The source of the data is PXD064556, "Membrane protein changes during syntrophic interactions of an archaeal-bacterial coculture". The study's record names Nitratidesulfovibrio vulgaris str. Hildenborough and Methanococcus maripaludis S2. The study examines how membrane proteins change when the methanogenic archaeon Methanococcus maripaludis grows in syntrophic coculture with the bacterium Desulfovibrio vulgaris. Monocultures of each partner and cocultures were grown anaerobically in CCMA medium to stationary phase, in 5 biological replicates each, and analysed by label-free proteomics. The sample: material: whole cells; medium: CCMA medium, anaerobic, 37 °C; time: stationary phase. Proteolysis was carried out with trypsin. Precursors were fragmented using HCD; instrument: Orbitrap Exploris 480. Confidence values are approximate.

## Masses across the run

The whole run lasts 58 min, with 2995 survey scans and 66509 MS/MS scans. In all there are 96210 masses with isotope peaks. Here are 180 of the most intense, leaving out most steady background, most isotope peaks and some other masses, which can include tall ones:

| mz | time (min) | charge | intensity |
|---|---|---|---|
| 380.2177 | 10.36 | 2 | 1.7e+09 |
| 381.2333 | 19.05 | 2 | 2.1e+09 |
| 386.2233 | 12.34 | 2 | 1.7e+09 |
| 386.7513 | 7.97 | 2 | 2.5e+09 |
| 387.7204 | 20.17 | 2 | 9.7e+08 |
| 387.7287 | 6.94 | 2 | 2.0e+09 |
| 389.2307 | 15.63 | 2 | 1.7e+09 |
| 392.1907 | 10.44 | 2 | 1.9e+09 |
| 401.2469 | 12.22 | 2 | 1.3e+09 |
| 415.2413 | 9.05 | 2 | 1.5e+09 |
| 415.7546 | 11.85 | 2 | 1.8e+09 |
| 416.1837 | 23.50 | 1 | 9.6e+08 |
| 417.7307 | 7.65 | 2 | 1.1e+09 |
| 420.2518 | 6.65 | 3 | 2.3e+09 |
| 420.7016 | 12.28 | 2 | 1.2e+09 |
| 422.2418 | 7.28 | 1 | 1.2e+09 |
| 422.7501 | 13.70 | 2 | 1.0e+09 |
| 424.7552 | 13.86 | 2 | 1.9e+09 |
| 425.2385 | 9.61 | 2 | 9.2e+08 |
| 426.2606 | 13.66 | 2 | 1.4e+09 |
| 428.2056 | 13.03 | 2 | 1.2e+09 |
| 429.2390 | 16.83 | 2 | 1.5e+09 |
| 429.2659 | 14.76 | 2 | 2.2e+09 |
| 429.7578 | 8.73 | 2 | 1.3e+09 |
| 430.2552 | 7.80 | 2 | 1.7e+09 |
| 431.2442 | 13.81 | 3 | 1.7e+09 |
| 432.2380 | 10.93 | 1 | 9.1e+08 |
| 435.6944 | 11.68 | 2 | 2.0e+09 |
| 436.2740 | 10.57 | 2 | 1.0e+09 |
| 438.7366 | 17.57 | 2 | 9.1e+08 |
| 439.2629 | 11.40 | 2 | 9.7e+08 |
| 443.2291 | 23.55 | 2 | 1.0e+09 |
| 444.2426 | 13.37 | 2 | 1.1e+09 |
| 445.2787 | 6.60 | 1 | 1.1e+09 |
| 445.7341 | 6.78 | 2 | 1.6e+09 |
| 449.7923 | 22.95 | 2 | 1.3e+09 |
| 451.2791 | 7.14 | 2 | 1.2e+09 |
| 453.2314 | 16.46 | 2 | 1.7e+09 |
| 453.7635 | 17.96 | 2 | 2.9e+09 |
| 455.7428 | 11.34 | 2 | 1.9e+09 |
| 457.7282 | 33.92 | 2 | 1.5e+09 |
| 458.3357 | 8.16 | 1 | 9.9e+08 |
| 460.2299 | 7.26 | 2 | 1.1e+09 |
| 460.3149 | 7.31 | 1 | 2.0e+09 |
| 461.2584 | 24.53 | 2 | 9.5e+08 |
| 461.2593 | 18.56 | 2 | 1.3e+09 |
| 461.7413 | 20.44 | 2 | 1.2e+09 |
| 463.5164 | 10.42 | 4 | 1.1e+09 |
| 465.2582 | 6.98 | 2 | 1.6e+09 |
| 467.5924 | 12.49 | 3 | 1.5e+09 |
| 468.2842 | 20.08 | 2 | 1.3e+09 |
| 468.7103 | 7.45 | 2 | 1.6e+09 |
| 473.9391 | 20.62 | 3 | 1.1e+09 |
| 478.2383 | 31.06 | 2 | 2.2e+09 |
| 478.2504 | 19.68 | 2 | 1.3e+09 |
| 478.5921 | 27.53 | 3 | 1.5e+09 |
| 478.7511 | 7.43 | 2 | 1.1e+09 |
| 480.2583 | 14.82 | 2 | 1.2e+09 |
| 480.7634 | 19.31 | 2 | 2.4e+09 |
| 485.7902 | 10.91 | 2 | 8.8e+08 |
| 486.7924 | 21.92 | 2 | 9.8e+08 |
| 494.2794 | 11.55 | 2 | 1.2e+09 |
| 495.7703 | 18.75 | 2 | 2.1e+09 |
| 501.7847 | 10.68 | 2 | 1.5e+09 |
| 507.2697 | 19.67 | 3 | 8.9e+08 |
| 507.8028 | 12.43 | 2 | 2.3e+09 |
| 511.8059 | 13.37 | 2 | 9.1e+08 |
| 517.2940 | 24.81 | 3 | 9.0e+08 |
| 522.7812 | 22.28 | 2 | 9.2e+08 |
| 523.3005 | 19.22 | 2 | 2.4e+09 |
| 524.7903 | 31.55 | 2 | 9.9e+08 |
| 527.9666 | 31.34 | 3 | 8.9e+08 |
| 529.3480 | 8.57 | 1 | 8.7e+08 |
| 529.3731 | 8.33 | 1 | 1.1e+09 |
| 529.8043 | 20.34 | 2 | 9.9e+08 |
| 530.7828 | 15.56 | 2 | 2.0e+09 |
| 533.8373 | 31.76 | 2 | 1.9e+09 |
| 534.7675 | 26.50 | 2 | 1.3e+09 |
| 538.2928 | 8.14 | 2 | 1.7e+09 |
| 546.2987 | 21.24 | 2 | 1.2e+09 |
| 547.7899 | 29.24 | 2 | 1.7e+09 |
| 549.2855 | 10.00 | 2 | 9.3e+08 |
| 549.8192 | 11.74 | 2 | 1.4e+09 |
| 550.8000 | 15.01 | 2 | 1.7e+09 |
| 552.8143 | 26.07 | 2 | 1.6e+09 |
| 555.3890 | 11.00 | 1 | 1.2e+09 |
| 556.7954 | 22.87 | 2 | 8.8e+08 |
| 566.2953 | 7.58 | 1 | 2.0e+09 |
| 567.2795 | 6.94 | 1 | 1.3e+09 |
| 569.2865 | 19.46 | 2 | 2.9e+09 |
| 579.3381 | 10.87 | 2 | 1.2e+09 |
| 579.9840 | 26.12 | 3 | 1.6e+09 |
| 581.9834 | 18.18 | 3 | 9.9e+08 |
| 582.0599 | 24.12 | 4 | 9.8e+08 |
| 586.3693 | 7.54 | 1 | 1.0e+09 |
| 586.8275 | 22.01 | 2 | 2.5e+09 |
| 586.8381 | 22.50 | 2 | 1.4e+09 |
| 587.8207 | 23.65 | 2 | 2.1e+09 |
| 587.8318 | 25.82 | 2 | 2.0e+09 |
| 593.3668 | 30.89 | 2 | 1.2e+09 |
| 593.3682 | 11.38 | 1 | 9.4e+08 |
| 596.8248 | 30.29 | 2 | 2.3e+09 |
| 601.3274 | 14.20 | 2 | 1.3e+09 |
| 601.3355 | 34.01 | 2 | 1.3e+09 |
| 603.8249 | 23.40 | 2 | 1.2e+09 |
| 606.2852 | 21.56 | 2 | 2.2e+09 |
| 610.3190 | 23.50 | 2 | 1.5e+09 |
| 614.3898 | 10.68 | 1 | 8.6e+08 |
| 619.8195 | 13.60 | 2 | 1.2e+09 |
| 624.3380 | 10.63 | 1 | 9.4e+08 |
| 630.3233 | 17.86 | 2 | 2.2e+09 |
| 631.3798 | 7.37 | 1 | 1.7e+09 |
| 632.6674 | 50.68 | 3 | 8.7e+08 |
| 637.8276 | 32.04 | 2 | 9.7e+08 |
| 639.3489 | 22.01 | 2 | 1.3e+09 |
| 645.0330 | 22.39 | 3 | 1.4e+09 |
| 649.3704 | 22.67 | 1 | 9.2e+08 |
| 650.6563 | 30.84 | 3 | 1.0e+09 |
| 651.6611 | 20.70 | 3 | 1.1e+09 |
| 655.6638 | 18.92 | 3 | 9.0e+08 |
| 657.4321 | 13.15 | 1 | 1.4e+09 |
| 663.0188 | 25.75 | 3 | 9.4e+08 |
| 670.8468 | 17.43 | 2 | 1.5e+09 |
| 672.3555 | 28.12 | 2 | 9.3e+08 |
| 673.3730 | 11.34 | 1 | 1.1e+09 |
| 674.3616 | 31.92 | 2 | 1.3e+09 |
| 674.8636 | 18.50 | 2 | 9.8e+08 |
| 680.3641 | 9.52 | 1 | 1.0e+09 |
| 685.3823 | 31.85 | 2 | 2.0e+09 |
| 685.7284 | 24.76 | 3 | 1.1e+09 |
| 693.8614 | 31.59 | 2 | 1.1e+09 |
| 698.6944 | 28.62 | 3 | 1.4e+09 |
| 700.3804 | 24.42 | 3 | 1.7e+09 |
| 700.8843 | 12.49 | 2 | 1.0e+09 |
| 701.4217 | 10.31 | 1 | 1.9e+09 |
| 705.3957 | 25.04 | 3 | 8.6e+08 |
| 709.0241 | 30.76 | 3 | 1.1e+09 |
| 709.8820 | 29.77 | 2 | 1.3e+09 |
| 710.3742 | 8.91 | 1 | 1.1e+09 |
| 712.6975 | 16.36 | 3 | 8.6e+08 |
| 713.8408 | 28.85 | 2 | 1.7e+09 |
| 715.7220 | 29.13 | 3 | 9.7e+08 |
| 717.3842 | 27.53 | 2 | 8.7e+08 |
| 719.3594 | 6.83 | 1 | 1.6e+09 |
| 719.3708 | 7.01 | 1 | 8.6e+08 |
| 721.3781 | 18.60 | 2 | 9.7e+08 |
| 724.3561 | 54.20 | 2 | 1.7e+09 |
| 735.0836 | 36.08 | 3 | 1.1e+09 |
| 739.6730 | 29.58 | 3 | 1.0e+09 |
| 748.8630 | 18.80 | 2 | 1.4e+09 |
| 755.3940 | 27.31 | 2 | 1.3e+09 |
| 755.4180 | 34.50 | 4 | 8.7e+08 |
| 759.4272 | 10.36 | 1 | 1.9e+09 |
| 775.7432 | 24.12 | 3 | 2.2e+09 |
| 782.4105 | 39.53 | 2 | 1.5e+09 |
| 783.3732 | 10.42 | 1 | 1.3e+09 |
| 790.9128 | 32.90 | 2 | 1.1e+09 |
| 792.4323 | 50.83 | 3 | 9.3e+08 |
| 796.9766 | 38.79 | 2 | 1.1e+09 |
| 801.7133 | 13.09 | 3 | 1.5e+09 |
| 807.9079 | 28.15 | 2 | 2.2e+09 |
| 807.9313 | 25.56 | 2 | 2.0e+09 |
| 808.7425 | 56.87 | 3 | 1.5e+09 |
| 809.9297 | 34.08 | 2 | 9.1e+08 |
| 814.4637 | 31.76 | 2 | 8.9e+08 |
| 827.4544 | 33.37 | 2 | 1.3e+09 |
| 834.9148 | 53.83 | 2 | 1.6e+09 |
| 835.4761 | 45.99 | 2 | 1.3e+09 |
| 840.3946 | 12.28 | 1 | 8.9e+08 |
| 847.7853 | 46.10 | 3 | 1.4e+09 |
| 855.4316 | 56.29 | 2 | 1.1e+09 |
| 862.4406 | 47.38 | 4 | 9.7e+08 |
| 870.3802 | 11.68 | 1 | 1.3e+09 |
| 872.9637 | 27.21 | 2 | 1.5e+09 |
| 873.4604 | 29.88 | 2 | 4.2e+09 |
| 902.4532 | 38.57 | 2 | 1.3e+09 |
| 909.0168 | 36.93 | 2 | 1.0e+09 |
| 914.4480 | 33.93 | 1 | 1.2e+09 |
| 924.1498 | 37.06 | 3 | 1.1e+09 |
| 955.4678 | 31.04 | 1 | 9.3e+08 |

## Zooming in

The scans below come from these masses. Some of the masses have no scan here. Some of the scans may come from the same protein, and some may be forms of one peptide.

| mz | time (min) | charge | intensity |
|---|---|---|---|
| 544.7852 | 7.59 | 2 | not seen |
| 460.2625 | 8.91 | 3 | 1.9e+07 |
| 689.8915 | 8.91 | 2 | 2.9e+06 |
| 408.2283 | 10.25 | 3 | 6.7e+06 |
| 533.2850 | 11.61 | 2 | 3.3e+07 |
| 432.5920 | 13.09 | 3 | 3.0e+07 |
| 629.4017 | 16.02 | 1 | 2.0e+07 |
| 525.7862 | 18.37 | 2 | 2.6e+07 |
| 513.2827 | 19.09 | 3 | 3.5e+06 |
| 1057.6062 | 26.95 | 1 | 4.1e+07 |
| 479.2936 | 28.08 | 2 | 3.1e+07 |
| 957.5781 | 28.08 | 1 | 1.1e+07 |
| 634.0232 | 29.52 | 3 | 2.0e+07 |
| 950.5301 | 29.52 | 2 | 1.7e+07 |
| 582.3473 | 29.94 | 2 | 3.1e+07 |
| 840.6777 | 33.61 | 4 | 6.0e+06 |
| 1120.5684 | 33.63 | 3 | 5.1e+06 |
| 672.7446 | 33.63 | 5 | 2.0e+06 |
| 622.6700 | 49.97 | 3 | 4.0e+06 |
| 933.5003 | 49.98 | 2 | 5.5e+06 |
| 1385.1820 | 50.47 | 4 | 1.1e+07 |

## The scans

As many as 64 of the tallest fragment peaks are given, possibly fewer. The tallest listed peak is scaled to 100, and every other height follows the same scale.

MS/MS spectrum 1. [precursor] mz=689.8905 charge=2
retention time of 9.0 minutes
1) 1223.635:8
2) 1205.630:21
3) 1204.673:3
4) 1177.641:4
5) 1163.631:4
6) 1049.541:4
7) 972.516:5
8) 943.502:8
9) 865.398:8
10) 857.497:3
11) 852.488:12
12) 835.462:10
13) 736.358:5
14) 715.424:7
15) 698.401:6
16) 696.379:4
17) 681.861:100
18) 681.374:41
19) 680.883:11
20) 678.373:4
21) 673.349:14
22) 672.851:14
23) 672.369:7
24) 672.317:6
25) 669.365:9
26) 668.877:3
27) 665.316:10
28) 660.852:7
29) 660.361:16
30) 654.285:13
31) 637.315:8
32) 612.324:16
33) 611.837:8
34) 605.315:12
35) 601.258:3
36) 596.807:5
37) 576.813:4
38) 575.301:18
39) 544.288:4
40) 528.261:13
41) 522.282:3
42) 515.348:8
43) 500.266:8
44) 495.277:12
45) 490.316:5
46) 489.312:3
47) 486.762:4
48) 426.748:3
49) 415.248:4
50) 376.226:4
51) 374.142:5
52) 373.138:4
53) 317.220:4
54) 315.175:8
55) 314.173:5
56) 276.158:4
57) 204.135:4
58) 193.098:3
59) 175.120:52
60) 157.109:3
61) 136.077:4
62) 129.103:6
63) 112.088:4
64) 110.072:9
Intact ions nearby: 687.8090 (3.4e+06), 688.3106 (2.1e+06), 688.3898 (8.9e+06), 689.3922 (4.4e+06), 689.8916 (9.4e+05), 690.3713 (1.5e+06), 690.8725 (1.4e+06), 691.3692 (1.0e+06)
Suggested sequence: IHRDDIAINRR
Probability: 0.55
Could also be: RIHRDDIAINR [0.30]
The fragments do not clearly separate these candidates.
Identified fragments for the leading candidate: 110.07 imm. H; 112.09 imm. R-NH3; 157.11 y1-H2O; 175.12 y1; 486.76 y8^2; 522.28 b4; 637.32 b5; 680.88 precursor-H2O^2; 681.37 precursor-NH3^2; 857.50 y7; 972.52 y8; 1204.67 b10

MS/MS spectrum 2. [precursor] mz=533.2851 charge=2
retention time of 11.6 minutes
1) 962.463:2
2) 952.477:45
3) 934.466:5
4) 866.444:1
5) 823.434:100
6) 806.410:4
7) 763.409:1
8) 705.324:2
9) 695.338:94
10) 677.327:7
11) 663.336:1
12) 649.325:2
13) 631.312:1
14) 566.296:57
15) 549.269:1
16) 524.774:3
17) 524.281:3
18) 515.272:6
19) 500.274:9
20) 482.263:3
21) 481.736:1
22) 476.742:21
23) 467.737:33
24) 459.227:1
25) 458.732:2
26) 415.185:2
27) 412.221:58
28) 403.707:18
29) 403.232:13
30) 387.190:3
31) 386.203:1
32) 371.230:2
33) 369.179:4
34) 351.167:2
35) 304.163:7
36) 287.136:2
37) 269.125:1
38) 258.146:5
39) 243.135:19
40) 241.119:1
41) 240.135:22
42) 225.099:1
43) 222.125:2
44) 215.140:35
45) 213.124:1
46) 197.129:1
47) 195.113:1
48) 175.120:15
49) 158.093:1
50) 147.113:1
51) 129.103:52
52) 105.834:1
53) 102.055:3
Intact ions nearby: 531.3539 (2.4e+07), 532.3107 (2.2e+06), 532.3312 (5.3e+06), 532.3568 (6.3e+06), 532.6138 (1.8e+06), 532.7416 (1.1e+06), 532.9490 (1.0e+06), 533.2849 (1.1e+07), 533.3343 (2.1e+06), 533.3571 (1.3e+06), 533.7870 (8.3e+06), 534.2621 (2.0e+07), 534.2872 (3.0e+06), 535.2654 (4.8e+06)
Suggested sequence: no reliable match

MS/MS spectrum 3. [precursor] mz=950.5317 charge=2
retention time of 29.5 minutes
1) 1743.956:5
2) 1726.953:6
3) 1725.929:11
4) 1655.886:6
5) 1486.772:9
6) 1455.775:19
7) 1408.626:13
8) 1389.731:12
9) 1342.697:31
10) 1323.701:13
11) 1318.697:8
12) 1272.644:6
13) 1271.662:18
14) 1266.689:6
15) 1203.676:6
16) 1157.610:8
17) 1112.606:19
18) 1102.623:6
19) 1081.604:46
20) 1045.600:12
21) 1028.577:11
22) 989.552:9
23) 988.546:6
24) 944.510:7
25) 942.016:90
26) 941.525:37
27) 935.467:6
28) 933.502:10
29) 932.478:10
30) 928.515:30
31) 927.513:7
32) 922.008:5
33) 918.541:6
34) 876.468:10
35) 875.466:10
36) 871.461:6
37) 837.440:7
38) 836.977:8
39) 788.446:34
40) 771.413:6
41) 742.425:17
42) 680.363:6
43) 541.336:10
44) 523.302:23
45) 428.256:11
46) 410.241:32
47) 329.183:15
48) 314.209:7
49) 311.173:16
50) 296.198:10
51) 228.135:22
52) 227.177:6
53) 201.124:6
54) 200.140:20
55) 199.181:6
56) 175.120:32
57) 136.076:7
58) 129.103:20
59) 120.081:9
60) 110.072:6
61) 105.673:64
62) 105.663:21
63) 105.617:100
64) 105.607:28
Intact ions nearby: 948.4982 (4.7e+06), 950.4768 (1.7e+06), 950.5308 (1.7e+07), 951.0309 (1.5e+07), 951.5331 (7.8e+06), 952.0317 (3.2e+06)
Suggested sequence: NITVIANETRPFLQGAR
Probability: 0.90
Identified fragments: 120.08 imm. F; 175.12 y1; 200.14 a2; 201.12 int TV; 228.14 b2; 296.20 int ITV-H2O; 311.17 b3-H2O; 314.21 int ITV; 329.18 b3; 410.24 b4-H2O; 428.26 b4; 523.30 y9^2; 541.34 b5; 680.36 y12^2; 771.41 y7-NH3; 788.45 y7; 837.44 b8-H2O; 927.51 y8-NH3; 941.53 precursor-H2O^2; 942.02 precursor-NH3^2; 1028.58 y9-NH3; 1045.60 y9; 1112.61 b10; 1157.61 y10-NH3; 1271.66 y11-NH3; 1342.70 y12-NH3; 1455.78 y13-NH3; 1655.89 y15-NH3; 1725.93 b16

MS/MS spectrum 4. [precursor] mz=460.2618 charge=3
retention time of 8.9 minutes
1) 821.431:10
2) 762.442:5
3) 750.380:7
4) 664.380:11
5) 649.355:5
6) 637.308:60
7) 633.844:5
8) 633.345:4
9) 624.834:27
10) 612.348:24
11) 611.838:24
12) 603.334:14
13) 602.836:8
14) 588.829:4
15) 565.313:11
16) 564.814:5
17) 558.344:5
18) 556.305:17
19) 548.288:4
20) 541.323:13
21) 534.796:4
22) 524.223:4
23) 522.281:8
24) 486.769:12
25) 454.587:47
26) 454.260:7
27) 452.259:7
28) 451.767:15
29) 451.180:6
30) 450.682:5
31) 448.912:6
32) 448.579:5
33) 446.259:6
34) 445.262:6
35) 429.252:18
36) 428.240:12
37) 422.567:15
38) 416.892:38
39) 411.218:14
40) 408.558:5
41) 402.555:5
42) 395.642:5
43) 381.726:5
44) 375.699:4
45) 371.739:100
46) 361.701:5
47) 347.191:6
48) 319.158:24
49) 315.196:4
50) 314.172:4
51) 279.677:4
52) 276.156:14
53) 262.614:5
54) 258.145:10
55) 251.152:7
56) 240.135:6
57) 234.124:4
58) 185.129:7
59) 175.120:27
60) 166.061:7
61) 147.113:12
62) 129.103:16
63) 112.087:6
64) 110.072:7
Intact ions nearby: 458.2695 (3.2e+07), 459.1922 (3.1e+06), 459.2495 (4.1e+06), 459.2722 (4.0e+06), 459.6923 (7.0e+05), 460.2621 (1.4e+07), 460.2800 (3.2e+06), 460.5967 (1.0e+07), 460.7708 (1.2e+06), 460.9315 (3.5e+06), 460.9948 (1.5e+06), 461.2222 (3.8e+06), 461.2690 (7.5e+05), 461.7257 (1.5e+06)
Suggested sequence: IHRDDIAINRR
Probability: 0.99
Identified fragments: 110.07 imm. H; 112.09 imm. R-NH3; 175.12 y1; 185.13 int IA; 251.15 b2; 279.68 y4^2; 315.20 y5^2; 319.16 b5^2; 371.74 y6^2; 375.70 b6^2; 411.22 b7^2; 422.57 y10^3; 428.24 y3-NH3; 429.25 y7^2; 445.26 y3; 454.26 precursor-H2O^3; 454.59 precursor-NH3^3; 486.77 y8^2; 522.28 b4; 524.22 int HRDD; 541.32 y4-NH3; 556.31 y9-NH3^2; 558.34 y4; 564.81 y9^2; 602.84 b10^2; 612.35 y5-NH3; 624.83 y10-NH3^2; 633.35 y10^2; 633.84 y10^2 iso1; 637.31 b5; 750.38 b6; 821.43 b7

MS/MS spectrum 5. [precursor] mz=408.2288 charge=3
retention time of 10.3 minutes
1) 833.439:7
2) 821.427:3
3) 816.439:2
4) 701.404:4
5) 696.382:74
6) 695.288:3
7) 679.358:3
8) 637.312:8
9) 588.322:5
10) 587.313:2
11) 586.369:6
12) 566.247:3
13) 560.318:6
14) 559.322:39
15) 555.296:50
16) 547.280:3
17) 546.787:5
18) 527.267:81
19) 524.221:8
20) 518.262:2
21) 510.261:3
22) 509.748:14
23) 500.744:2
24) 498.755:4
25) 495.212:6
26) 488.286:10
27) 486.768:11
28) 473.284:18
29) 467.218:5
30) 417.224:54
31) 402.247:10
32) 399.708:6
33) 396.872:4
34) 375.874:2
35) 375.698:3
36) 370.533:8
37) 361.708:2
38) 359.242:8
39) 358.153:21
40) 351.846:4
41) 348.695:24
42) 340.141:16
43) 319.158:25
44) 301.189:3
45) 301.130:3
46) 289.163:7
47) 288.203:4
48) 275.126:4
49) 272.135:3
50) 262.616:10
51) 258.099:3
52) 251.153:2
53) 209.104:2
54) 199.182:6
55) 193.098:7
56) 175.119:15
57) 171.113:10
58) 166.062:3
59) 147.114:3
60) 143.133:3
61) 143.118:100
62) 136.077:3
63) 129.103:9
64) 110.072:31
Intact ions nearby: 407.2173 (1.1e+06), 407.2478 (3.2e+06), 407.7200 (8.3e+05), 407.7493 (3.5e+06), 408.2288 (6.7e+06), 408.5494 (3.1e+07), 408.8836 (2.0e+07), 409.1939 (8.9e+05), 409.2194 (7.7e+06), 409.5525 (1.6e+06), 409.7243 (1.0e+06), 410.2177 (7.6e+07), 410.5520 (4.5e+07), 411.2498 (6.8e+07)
Against scan 4, the neutral mass is about 156.10 Da lighter. Shared peaks include scan 4's b2, b5, b5^2, b6^2, b7 and y1. Shifted by that mass, divided by the ion's charge: scan 4's y3 to 289.16 (y2 here), y4 to 402.25 (y3 here), y9^2 to 486.77 (y8^2 here), y10^2 to 555.30 (y9^2 here), y10^3 to 370.53 (y9^3 here).
Suggested sequence: IHRDDIAINR
Probability: 0.99
Identified fragments: 110.07 imm. H; 175.12 y1; 251.15 b2; 272.14 y2-NH3; 289.16 y2; 319.16 b5^2; 370.53 y9^3; 375.70 b6^2; 399.71 y7-H2O^2; 402.25 y3; 473.28 y4; 486.77 y8^2; 524.22 int HRDD; 546.79 y9-NH3^2; 555.30 y9^2; 586.37 y5; 637.31 b5; 701.40 y6; 821.43 b7
Probably mixed in: GIGYHHAEALR (3+), giving 171.11 b2; 288.20 y2; 359.24 y3; 488.29 y4; 559.32 y5; 696.38 y6; 833.44 y7

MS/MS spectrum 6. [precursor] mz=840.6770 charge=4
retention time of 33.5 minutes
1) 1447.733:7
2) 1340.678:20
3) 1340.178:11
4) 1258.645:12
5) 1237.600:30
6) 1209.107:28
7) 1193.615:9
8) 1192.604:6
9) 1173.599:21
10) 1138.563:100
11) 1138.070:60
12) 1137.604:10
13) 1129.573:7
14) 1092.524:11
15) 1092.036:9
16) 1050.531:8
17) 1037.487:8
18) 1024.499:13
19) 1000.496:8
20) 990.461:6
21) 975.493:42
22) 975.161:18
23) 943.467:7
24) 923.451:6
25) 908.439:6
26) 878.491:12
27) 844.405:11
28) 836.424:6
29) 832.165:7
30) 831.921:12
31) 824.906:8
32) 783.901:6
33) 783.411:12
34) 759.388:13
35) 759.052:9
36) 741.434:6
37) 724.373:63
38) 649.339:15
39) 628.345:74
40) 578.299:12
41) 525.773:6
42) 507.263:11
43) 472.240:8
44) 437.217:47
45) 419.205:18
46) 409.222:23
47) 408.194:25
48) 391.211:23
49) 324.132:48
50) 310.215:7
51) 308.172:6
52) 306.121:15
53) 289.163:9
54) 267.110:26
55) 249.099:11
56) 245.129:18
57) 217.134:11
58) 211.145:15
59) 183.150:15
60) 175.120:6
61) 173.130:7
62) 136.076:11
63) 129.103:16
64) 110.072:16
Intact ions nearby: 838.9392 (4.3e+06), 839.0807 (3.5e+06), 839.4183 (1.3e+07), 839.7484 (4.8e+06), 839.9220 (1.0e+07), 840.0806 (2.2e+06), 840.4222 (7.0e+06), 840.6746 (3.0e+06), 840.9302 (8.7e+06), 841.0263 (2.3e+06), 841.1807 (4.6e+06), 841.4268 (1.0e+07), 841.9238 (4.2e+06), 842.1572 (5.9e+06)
Suggested sequence: EHGIPFYVAAPLSTIDRETPDGDHIPIENR
Probability: 0.99
Identified fragments: 110.07 imm. H; 136.08 imm. Y; 175.12 y1; 183.15 int IP-CO; 211.15 int IP; 217.13 int PF-CO; 245.13 int PF; 249.10 b2-H2O; 267.11 b2; 289.16 y2; 306.12 b3-H2O; 308.17 int HGI; 324.13 b3; 408.19 int PFY; 409.22 a4; 419.21 b4-H2O; 437.22 b4; 472.24 b8^2; 507.26 int PFYV; 525.77 y9^2; 578.30 int PFYVA; 628.35 y5; 649.34 int PFYVAA; 741.43 y6; 759.05 y20^3; 759.39 y20^3 iso1; 824.91 y14^2; 836.42 precursor-NH3^4; 844.41 b7; 878.49 y7; 943.47 b8; 975.16 y26^3; 975.49 y26^3 iso1; 1050.53 y9; 1129.57 y20-NH3^2; 1138.07 y20^2; 1138.56 y20^2 iso1; 1173.60 y21^2; 1209.11 y22^2; 1258.65 y23^2; 1340.18 y24^2; 1340.68 y24^2 iso1

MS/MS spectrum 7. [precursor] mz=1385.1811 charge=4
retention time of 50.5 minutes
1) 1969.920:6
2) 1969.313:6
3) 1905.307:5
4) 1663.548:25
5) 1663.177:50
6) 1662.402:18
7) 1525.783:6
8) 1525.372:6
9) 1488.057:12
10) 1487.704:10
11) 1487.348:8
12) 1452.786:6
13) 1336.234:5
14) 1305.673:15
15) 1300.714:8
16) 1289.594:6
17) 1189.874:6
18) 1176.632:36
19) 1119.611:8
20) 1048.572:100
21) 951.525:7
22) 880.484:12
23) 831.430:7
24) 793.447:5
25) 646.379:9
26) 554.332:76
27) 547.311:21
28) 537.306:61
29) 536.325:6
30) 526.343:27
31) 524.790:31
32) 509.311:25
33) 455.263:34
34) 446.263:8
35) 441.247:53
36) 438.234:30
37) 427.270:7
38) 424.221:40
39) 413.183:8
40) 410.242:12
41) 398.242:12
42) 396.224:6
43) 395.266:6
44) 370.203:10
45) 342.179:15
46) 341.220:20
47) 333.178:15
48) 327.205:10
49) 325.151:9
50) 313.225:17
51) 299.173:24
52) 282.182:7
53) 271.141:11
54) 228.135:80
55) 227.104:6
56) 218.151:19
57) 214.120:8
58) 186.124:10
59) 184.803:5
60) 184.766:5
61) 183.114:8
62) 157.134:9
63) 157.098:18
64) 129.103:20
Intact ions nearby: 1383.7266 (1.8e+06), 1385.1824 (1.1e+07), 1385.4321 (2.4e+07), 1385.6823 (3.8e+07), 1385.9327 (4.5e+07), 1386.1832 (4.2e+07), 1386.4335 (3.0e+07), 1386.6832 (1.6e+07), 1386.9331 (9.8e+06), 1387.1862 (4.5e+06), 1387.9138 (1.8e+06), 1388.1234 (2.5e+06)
Suggested sequence: no confident match

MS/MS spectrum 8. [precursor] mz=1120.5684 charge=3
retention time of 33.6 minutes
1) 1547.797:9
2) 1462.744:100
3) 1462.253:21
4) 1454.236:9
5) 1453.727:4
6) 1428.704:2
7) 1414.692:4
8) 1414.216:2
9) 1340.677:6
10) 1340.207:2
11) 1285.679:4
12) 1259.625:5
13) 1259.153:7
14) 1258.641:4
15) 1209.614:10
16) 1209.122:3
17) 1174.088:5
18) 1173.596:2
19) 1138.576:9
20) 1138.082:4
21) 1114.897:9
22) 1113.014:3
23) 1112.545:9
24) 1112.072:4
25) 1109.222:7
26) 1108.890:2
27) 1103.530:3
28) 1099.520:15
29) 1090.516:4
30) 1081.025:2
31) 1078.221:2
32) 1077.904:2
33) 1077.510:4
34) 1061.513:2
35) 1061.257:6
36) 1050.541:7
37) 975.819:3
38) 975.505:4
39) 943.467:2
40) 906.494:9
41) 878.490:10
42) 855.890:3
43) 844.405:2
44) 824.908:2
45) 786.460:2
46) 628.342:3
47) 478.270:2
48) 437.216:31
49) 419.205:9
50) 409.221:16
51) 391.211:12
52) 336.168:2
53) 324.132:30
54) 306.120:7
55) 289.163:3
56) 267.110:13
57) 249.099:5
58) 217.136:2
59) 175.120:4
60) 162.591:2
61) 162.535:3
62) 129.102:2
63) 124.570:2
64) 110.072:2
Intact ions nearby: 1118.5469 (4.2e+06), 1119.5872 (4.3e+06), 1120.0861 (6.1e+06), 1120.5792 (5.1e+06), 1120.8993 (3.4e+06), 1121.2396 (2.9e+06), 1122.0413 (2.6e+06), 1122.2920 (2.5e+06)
Same neutral mass as scan 6, at another charge and at about the same time. Recurring here: that scan's y5, y7, y9, y14^2, y20^2, y21^2, y22^2 and y23^2.
Suggested sequence: EHGIPFYVAAPLSTIDRETPDGDHIPIENR
Probability: 0.90
Identified fragments: 110.07 imm. H; 175.12 y1; 249.10 b2-H2O; 267.11 b2; 289.16 y2; 306.12 b3-H2O; 324.13 b3; 409.22 a4; 419.21 b4-H2O; 437.22 b4; 628.34 y5; 824.91 y14^2; 844.41 b7; 878.49 y7; 943.47 b8; 975.51 y8-H2O; 1050.54 y9; 1081.03 y19-NH3^2; 1114.90 precursor-NH3^3; 1138.08 y20^2; 1138.58 y20^2 iso1; 1173.60 y21^2; 1174.09 y21^2 iso1; 1209.12 y22^2; 1258.64 y23^2; 1259.15 y23^2 iso1; 1453.73 y26-NH3^2; 1454.24 y26-NH3^2 iso1; 1462.25 y26^2; 1462.74 b27-H2O^2

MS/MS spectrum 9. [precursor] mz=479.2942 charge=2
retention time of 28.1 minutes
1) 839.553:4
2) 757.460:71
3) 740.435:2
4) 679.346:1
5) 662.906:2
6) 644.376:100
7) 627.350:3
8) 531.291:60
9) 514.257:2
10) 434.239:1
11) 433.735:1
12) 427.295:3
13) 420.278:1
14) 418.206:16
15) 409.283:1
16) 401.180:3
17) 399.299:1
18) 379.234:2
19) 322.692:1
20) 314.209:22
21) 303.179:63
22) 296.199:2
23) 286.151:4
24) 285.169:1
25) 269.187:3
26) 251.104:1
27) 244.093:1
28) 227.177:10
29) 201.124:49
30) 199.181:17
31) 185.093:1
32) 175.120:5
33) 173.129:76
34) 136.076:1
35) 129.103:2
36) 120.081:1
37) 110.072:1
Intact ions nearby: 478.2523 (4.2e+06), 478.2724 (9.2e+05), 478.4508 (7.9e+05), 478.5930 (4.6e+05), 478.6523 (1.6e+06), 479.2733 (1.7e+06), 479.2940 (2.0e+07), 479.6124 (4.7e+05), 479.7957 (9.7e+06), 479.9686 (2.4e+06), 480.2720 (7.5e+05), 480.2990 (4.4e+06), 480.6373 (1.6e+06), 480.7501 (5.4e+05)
Suggested sequence: SLILLDQR
Probability: 0.99
Identified fragments: 173.13 a2; 175.12 y1; 199.18 int LI-CO; 201.12 b2; 227.18 int LI; 244.09 int DQ; 285.17 y2-H2O; 286.15 y2-NH3; 296.20 b3-H2O; 303.18 y2; 314.21 b3; 322.69 y5^2; 379.23 y6^2; 399.30 a4; 401.18 y3-NH3; 409.28 b4-H2O; 418.21 y3; 427.30 b4; 531.29 y4; 627.35 y5-NH3; 644.38 y5; 740.44 y6-NH3; 757.46 y6

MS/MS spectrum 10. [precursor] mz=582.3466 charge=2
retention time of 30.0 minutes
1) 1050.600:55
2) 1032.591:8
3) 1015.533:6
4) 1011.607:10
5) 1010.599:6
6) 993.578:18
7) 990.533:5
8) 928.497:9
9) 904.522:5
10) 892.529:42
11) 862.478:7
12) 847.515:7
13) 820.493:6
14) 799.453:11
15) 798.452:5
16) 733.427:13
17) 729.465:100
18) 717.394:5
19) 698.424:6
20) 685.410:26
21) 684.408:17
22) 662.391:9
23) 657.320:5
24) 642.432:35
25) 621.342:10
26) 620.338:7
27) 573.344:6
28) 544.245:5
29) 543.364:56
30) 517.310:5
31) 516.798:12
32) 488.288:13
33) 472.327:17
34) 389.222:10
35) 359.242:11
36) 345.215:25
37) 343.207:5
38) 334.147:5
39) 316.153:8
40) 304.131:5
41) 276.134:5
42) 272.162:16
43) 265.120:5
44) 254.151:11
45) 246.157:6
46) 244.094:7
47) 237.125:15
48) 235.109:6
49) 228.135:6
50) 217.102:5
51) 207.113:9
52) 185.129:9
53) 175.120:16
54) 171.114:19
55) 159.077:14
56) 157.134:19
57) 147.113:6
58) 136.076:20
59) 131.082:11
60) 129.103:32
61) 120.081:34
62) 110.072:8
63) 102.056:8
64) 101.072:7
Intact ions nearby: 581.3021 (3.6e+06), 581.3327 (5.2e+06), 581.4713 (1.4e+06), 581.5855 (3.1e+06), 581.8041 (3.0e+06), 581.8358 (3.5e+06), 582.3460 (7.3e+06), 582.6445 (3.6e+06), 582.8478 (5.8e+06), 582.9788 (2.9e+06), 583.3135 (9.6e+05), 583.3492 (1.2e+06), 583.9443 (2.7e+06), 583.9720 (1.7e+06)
Suggested sequence: IGTYSVALLAR
Probability: 0.99
Identified fragments: 131.08 int GT-CO; 136.08 imm. Y; 157.13 int AL-CO; 159.08 int GT; 171.11 b2; 175.12 y1; 185.13 int AL; 237.13 int TY-CO; 246.16 y2; 254.15 b3-H2O; 265.12 int TY; 272.16 b3; 359.24 y3; 472.33 y4; 488.29 y9-H2O^2; 516.80 y10-H2O^2; 543.36 y5; 573.34 precursor-H2O^2; 642.43 y6; 729.47 y7; 892.53 y8; 993.58 y9; 1032.59 y10-H2O; 1050.60 y10

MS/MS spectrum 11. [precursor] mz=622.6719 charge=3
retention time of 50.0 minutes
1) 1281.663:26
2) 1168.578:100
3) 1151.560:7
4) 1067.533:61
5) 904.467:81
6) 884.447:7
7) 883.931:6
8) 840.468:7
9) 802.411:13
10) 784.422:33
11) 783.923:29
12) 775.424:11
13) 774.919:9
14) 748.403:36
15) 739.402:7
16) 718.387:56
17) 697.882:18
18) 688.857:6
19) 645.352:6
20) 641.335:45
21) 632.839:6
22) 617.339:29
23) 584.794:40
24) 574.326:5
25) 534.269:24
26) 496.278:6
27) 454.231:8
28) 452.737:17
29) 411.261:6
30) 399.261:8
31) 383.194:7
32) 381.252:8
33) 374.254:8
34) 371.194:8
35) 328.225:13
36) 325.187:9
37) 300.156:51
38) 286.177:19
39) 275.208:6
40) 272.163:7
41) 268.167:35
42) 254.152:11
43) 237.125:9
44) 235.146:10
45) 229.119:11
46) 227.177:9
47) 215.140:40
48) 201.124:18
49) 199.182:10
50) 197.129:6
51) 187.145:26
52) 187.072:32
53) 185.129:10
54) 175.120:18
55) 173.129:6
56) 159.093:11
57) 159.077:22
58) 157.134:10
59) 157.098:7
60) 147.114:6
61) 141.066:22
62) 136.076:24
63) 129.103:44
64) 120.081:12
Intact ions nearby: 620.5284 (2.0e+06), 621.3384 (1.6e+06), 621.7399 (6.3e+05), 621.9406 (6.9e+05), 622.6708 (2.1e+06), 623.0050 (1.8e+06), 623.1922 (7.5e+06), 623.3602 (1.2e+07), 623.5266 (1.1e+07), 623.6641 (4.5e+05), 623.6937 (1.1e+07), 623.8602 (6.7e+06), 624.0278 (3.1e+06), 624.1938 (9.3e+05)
Suggested sequence: ADLATLITYWTNEAKR
Probability: 0.90
Identified fragments: 136.08 imm. Y; 157.13 int LA-CO; 159.08 a2; 159.09 imm. W; 175.12 y1; 185.13 int LA; 187.07 b2; 187.15 int TL-CO; 197.13 int TL-H2O; 199.18 int LI-CO; 201.12 int DL-CO; 215.14 int TL; 227.18 int LI; 229.12 int DL; 268.17 int LAT-H2O; 272.16 a3; 286.18 int LAT; 300.16 b3; 328.23 int TLI; 371.19 b4; 374.25 y3; 399.26 int LATL; 452.74 y7^2; 454.23 b5-H2O; 534.27 y8^2; 584.79 y9^2; 617.34 y5; 641.34 y10^2; 697.88 y11^2; 718.39 y6; 739.40 y12-H2O^2; 748.40 y12^2; 774.92 y13-H2O^2; 775.42 y13-H2O^2 iso1; 783.92 y13^2; 784.42 y13^2 iso1; 840.47 y14^2; 904.47 y7; 1067.53 y8; 1151.56 y9-NH3; 1168.58 y9; 1281.66 y10

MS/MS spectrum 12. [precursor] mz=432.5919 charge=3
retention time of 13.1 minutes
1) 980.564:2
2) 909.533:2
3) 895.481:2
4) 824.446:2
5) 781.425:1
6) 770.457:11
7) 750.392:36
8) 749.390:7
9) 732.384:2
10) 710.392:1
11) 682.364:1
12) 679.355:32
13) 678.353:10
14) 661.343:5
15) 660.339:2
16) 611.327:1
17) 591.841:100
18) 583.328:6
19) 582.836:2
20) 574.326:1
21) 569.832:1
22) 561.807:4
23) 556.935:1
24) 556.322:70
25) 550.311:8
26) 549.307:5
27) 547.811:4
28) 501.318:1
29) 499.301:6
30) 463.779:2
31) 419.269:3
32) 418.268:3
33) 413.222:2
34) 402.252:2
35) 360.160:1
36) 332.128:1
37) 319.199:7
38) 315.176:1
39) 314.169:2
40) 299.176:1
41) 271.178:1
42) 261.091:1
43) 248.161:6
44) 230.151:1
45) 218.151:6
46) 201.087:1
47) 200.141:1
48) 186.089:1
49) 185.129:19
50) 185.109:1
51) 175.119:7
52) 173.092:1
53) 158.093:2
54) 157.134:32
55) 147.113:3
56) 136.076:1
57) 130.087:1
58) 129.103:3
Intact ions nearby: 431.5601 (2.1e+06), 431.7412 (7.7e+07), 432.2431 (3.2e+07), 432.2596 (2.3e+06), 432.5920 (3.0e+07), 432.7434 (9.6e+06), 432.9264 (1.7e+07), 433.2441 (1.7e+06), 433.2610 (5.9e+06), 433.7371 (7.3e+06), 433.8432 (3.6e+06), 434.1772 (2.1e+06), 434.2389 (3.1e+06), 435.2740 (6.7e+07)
Suggested sequence: IANARPTAVNLR
Probability: 0.99
Identified fragments: 157.13 a2; 158.09 y1-NH3; 173.09 int TA; 175.12 y1; 185.13 b2; 186.09 int AN; 271.18 a3; 299.18 b3; 402.25 y3; 463.78 y8^2; 499.30 y9^2; 501.32 y4; 547.81 y10-NH3^2; 556.32 y10^2; 582.84 y11-H2O^2; 583.33 y11-NH3^2; 591.84 y11^2; 770.46 y7; 909.53 y8-NH3; 980.56 y9-NH3
Probably mixed in: LAEMVATK (2+), giving 147.11 y1; 248.16 y2; 319.20 y3; 418.27 y4; 549.31 y5; 678.35 y6; 749.39 y7

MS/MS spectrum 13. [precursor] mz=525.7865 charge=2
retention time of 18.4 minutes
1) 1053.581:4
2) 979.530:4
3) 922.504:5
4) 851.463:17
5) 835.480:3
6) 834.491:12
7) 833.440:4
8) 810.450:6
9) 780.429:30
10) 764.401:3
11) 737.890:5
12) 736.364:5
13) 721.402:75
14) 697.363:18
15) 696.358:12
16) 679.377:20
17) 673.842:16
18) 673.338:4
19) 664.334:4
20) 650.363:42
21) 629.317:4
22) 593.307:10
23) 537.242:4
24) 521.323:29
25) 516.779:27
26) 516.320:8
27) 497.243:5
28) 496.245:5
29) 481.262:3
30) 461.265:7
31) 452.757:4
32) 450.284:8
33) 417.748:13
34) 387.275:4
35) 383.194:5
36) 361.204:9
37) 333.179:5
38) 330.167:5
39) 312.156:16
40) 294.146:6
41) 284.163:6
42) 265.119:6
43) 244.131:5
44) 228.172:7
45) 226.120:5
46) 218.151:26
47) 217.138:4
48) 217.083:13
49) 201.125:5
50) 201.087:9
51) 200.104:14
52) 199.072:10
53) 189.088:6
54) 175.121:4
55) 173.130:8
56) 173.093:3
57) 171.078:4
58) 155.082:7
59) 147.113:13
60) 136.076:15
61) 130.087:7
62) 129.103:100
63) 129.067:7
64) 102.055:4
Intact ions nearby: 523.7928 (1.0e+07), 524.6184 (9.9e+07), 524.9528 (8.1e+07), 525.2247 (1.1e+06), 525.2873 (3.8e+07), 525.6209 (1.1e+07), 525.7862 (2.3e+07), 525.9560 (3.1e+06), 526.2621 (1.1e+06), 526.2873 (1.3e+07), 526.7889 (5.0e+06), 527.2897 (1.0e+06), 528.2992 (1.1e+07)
Suggested sequence: ESIAEAFRK
Probability: 0.98
Identified fragments: 102.06 a1; 129.10 y1-H2O; 130.09 y1-NH3; 147.11 y1; 173.09 int AE-CO; 173.13 int SI-CO; 189.09 a2; 199.07 b2-H2O; 201.09 int AE; 201.13 int SI; 217.08 b2; 312.16 b3-H2O; 330.17 b3; 361.20 y6^2; 383.19 b4-H2O; 417.75 y7^2; 450.28 y3; 461.27 y8^2; 516.78 precursor-H2O^2; 521.32 y4; 650.36 y5; 721.40 y6; 834.49 y7

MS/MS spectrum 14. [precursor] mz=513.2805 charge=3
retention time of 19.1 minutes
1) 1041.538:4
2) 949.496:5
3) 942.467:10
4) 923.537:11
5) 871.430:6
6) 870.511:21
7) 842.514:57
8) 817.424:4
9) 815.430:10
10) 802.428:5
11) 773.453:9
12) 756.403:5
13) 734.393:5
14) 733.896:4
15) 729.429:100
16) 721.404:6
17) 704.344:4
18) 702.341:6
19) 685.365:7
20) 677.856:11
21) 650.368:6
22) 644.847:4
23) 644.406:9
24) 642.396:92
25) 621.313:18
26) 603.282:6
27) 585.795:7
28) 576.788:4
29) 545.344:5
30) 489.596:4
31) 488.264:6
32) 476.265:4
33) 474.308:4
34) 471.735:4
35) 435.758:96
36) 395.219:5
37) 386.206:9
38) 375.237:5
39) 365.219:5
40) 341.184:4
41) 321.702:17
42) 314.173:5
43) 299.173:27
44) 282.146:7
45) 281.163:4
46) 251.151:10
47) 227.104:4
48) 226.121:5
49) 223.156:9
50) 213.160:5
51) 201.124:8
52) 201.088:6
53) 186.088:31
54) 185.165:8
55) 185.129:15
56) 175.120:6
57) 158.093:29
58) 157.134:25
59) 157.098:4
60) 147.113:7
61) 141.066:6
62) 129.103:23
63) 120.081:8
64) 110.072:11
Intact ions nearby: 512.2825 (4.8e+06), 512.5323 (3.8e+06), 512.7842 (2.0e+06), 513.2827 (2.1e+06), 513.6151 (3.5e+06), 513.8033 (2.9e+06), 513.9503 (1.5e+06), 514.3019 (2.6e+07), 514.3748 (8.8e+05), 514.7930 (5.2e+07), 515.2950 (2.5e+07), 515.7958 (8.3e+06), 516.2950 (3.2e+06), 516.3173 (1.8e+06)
Compared with scan 13, this peptide measures about 487.26 Da heavier. Recurring here: that scan's y1, y5 and y6. Moved by the same mass: scan 13's b2 to 704.34 (b6 here), b3 to 817.42 (b7 here).
Suggested sequence: APYRESIAEAFRK
Probability: 0.90
Identified fragments: 120.08 imm. F; 129.10 y1-H2O; 147.11 y1; 488.26 b4; 489.60 y12^3; 650.37 y5; 685.37 y11^2; 704.34 b6; 721.40 y6; 733.90 y12^2; 734.39 y12^2 iso1; 817.42 b7; 871.43 b8-NH3

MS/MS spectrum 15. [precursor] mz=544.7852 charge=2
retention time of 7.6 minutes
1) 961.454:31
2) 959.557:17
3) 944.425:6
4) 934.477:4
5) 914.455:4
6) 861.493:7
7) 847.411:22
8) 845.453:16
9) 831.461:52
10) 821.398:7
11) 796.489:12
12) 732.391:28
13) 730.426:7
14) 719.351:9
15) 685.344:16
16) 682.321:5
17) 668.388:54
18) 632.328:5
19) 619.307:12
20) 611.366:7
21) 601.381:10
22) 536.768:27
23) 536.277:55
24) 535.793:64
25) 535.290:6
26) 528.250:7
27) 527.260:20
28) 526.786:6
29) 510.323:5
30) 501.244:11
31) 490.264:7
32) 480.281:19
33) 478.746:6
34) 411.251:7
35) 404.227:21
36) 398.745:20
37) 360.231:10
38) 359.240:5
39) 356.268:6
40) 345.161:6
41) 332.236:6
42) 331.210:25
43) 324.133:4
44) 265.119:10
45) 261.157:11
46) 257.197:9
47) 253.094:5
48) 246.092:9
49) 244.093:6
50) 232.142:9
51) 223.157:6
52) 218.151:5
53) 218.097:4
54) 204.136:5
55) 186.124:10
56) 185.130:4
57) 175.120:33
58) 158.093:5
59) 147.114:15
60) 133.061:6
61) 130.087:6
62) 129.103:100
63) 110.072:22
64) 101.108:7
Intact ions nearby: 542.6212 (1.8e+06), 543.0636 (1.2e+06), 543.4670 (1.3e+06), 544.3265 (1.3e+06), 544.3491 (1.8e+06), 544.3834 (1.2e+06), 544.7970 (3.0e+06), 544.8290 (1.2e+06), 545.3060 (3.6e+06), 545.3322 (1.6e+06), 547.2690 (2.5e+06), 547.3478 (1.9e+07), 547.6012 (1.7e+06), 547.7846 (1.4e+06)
Suggested sequence: HIRYDAASR
Probability: 0.90
Identified fragments: 110.07 imm. H; 158.09 y1-NH3; 175.12 y1; 223.16 a2; 404.23 y4; 501.24 y5-H2O; 536.28 precursor-NH3^2; 682.32 y6; 685.34 b5; 821.40 y7-NH3; 914.46 b8; 934.48 y8-NH3

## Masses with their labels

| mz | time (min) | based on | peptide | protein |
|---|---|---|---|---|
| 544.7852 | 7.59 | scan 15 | HIRYDAASR | mtnA |
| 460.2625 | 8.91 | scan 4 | IHRDDIAINRR | mtnA |
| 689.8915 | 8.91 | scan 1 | IHRDDIAINRR (uncertain) | mtnA, if the peptide is right |
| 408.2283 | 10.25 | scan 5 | IHRDDIAINR | mtnA |
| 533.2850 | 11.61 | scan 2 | unlabelled | - |
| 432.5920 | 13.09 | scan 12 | IANARPTAVNLR | mtnA |
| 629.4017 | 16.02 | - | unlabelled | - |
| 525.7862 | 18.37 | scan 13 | ESIAEAFRK | mtnA |
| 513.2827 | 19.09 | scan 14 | APYRESIAEAFRK | mtnA |
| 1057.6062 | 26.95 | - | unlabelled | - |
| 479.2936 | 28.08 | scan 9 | SLILLDQR | mtnA |
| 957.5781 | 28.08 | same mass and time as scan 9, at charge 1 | SLILLDQR | mtnA |
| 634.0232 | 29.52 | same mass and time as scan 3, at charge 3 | NITVIANETRPFLQGAR | mtnA |
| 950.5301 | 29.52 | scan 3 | NITVIANETRPFLQGAR | mtnA |
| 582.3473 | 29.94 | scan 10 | IGTYSVALLAR | mtnA |
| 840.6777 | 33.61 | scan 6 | EHGIPFYVAAPLSTIDRETPDGDHIPIENR | mtnA |
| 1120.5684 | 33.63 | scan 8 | EHGIPFYVAAPLSTIDRETPDGDHIPIENR | mtnA |
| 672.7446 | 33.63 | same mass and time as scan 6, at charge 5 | EHGIPFYVAAPLSTIDRETPDGDHIPIENR | mtnA |
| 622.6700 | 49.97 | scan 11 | ADLATLITYWTNEAKR | mtnA |
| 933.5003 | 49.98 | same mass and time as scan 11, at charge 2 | ADLATLITYWTNEAKR | mtnA |
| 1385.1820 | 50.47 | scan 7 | unlabelled | - |

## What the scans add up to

- Scans 3, 4, 5, 6, 8, 9, 10, 11, 12, 13, 14 and 15: 11 peptides of Methylthioribose-1-phosphate isomerase (mtnA, Q72FX9, Nitratidesulfovibrio vulgaris). These scans cover residues 4-20, 86-97, 113-139, 184-200, 250-290 and 335-347 of its 350 residues. Scan 1 may belong here too.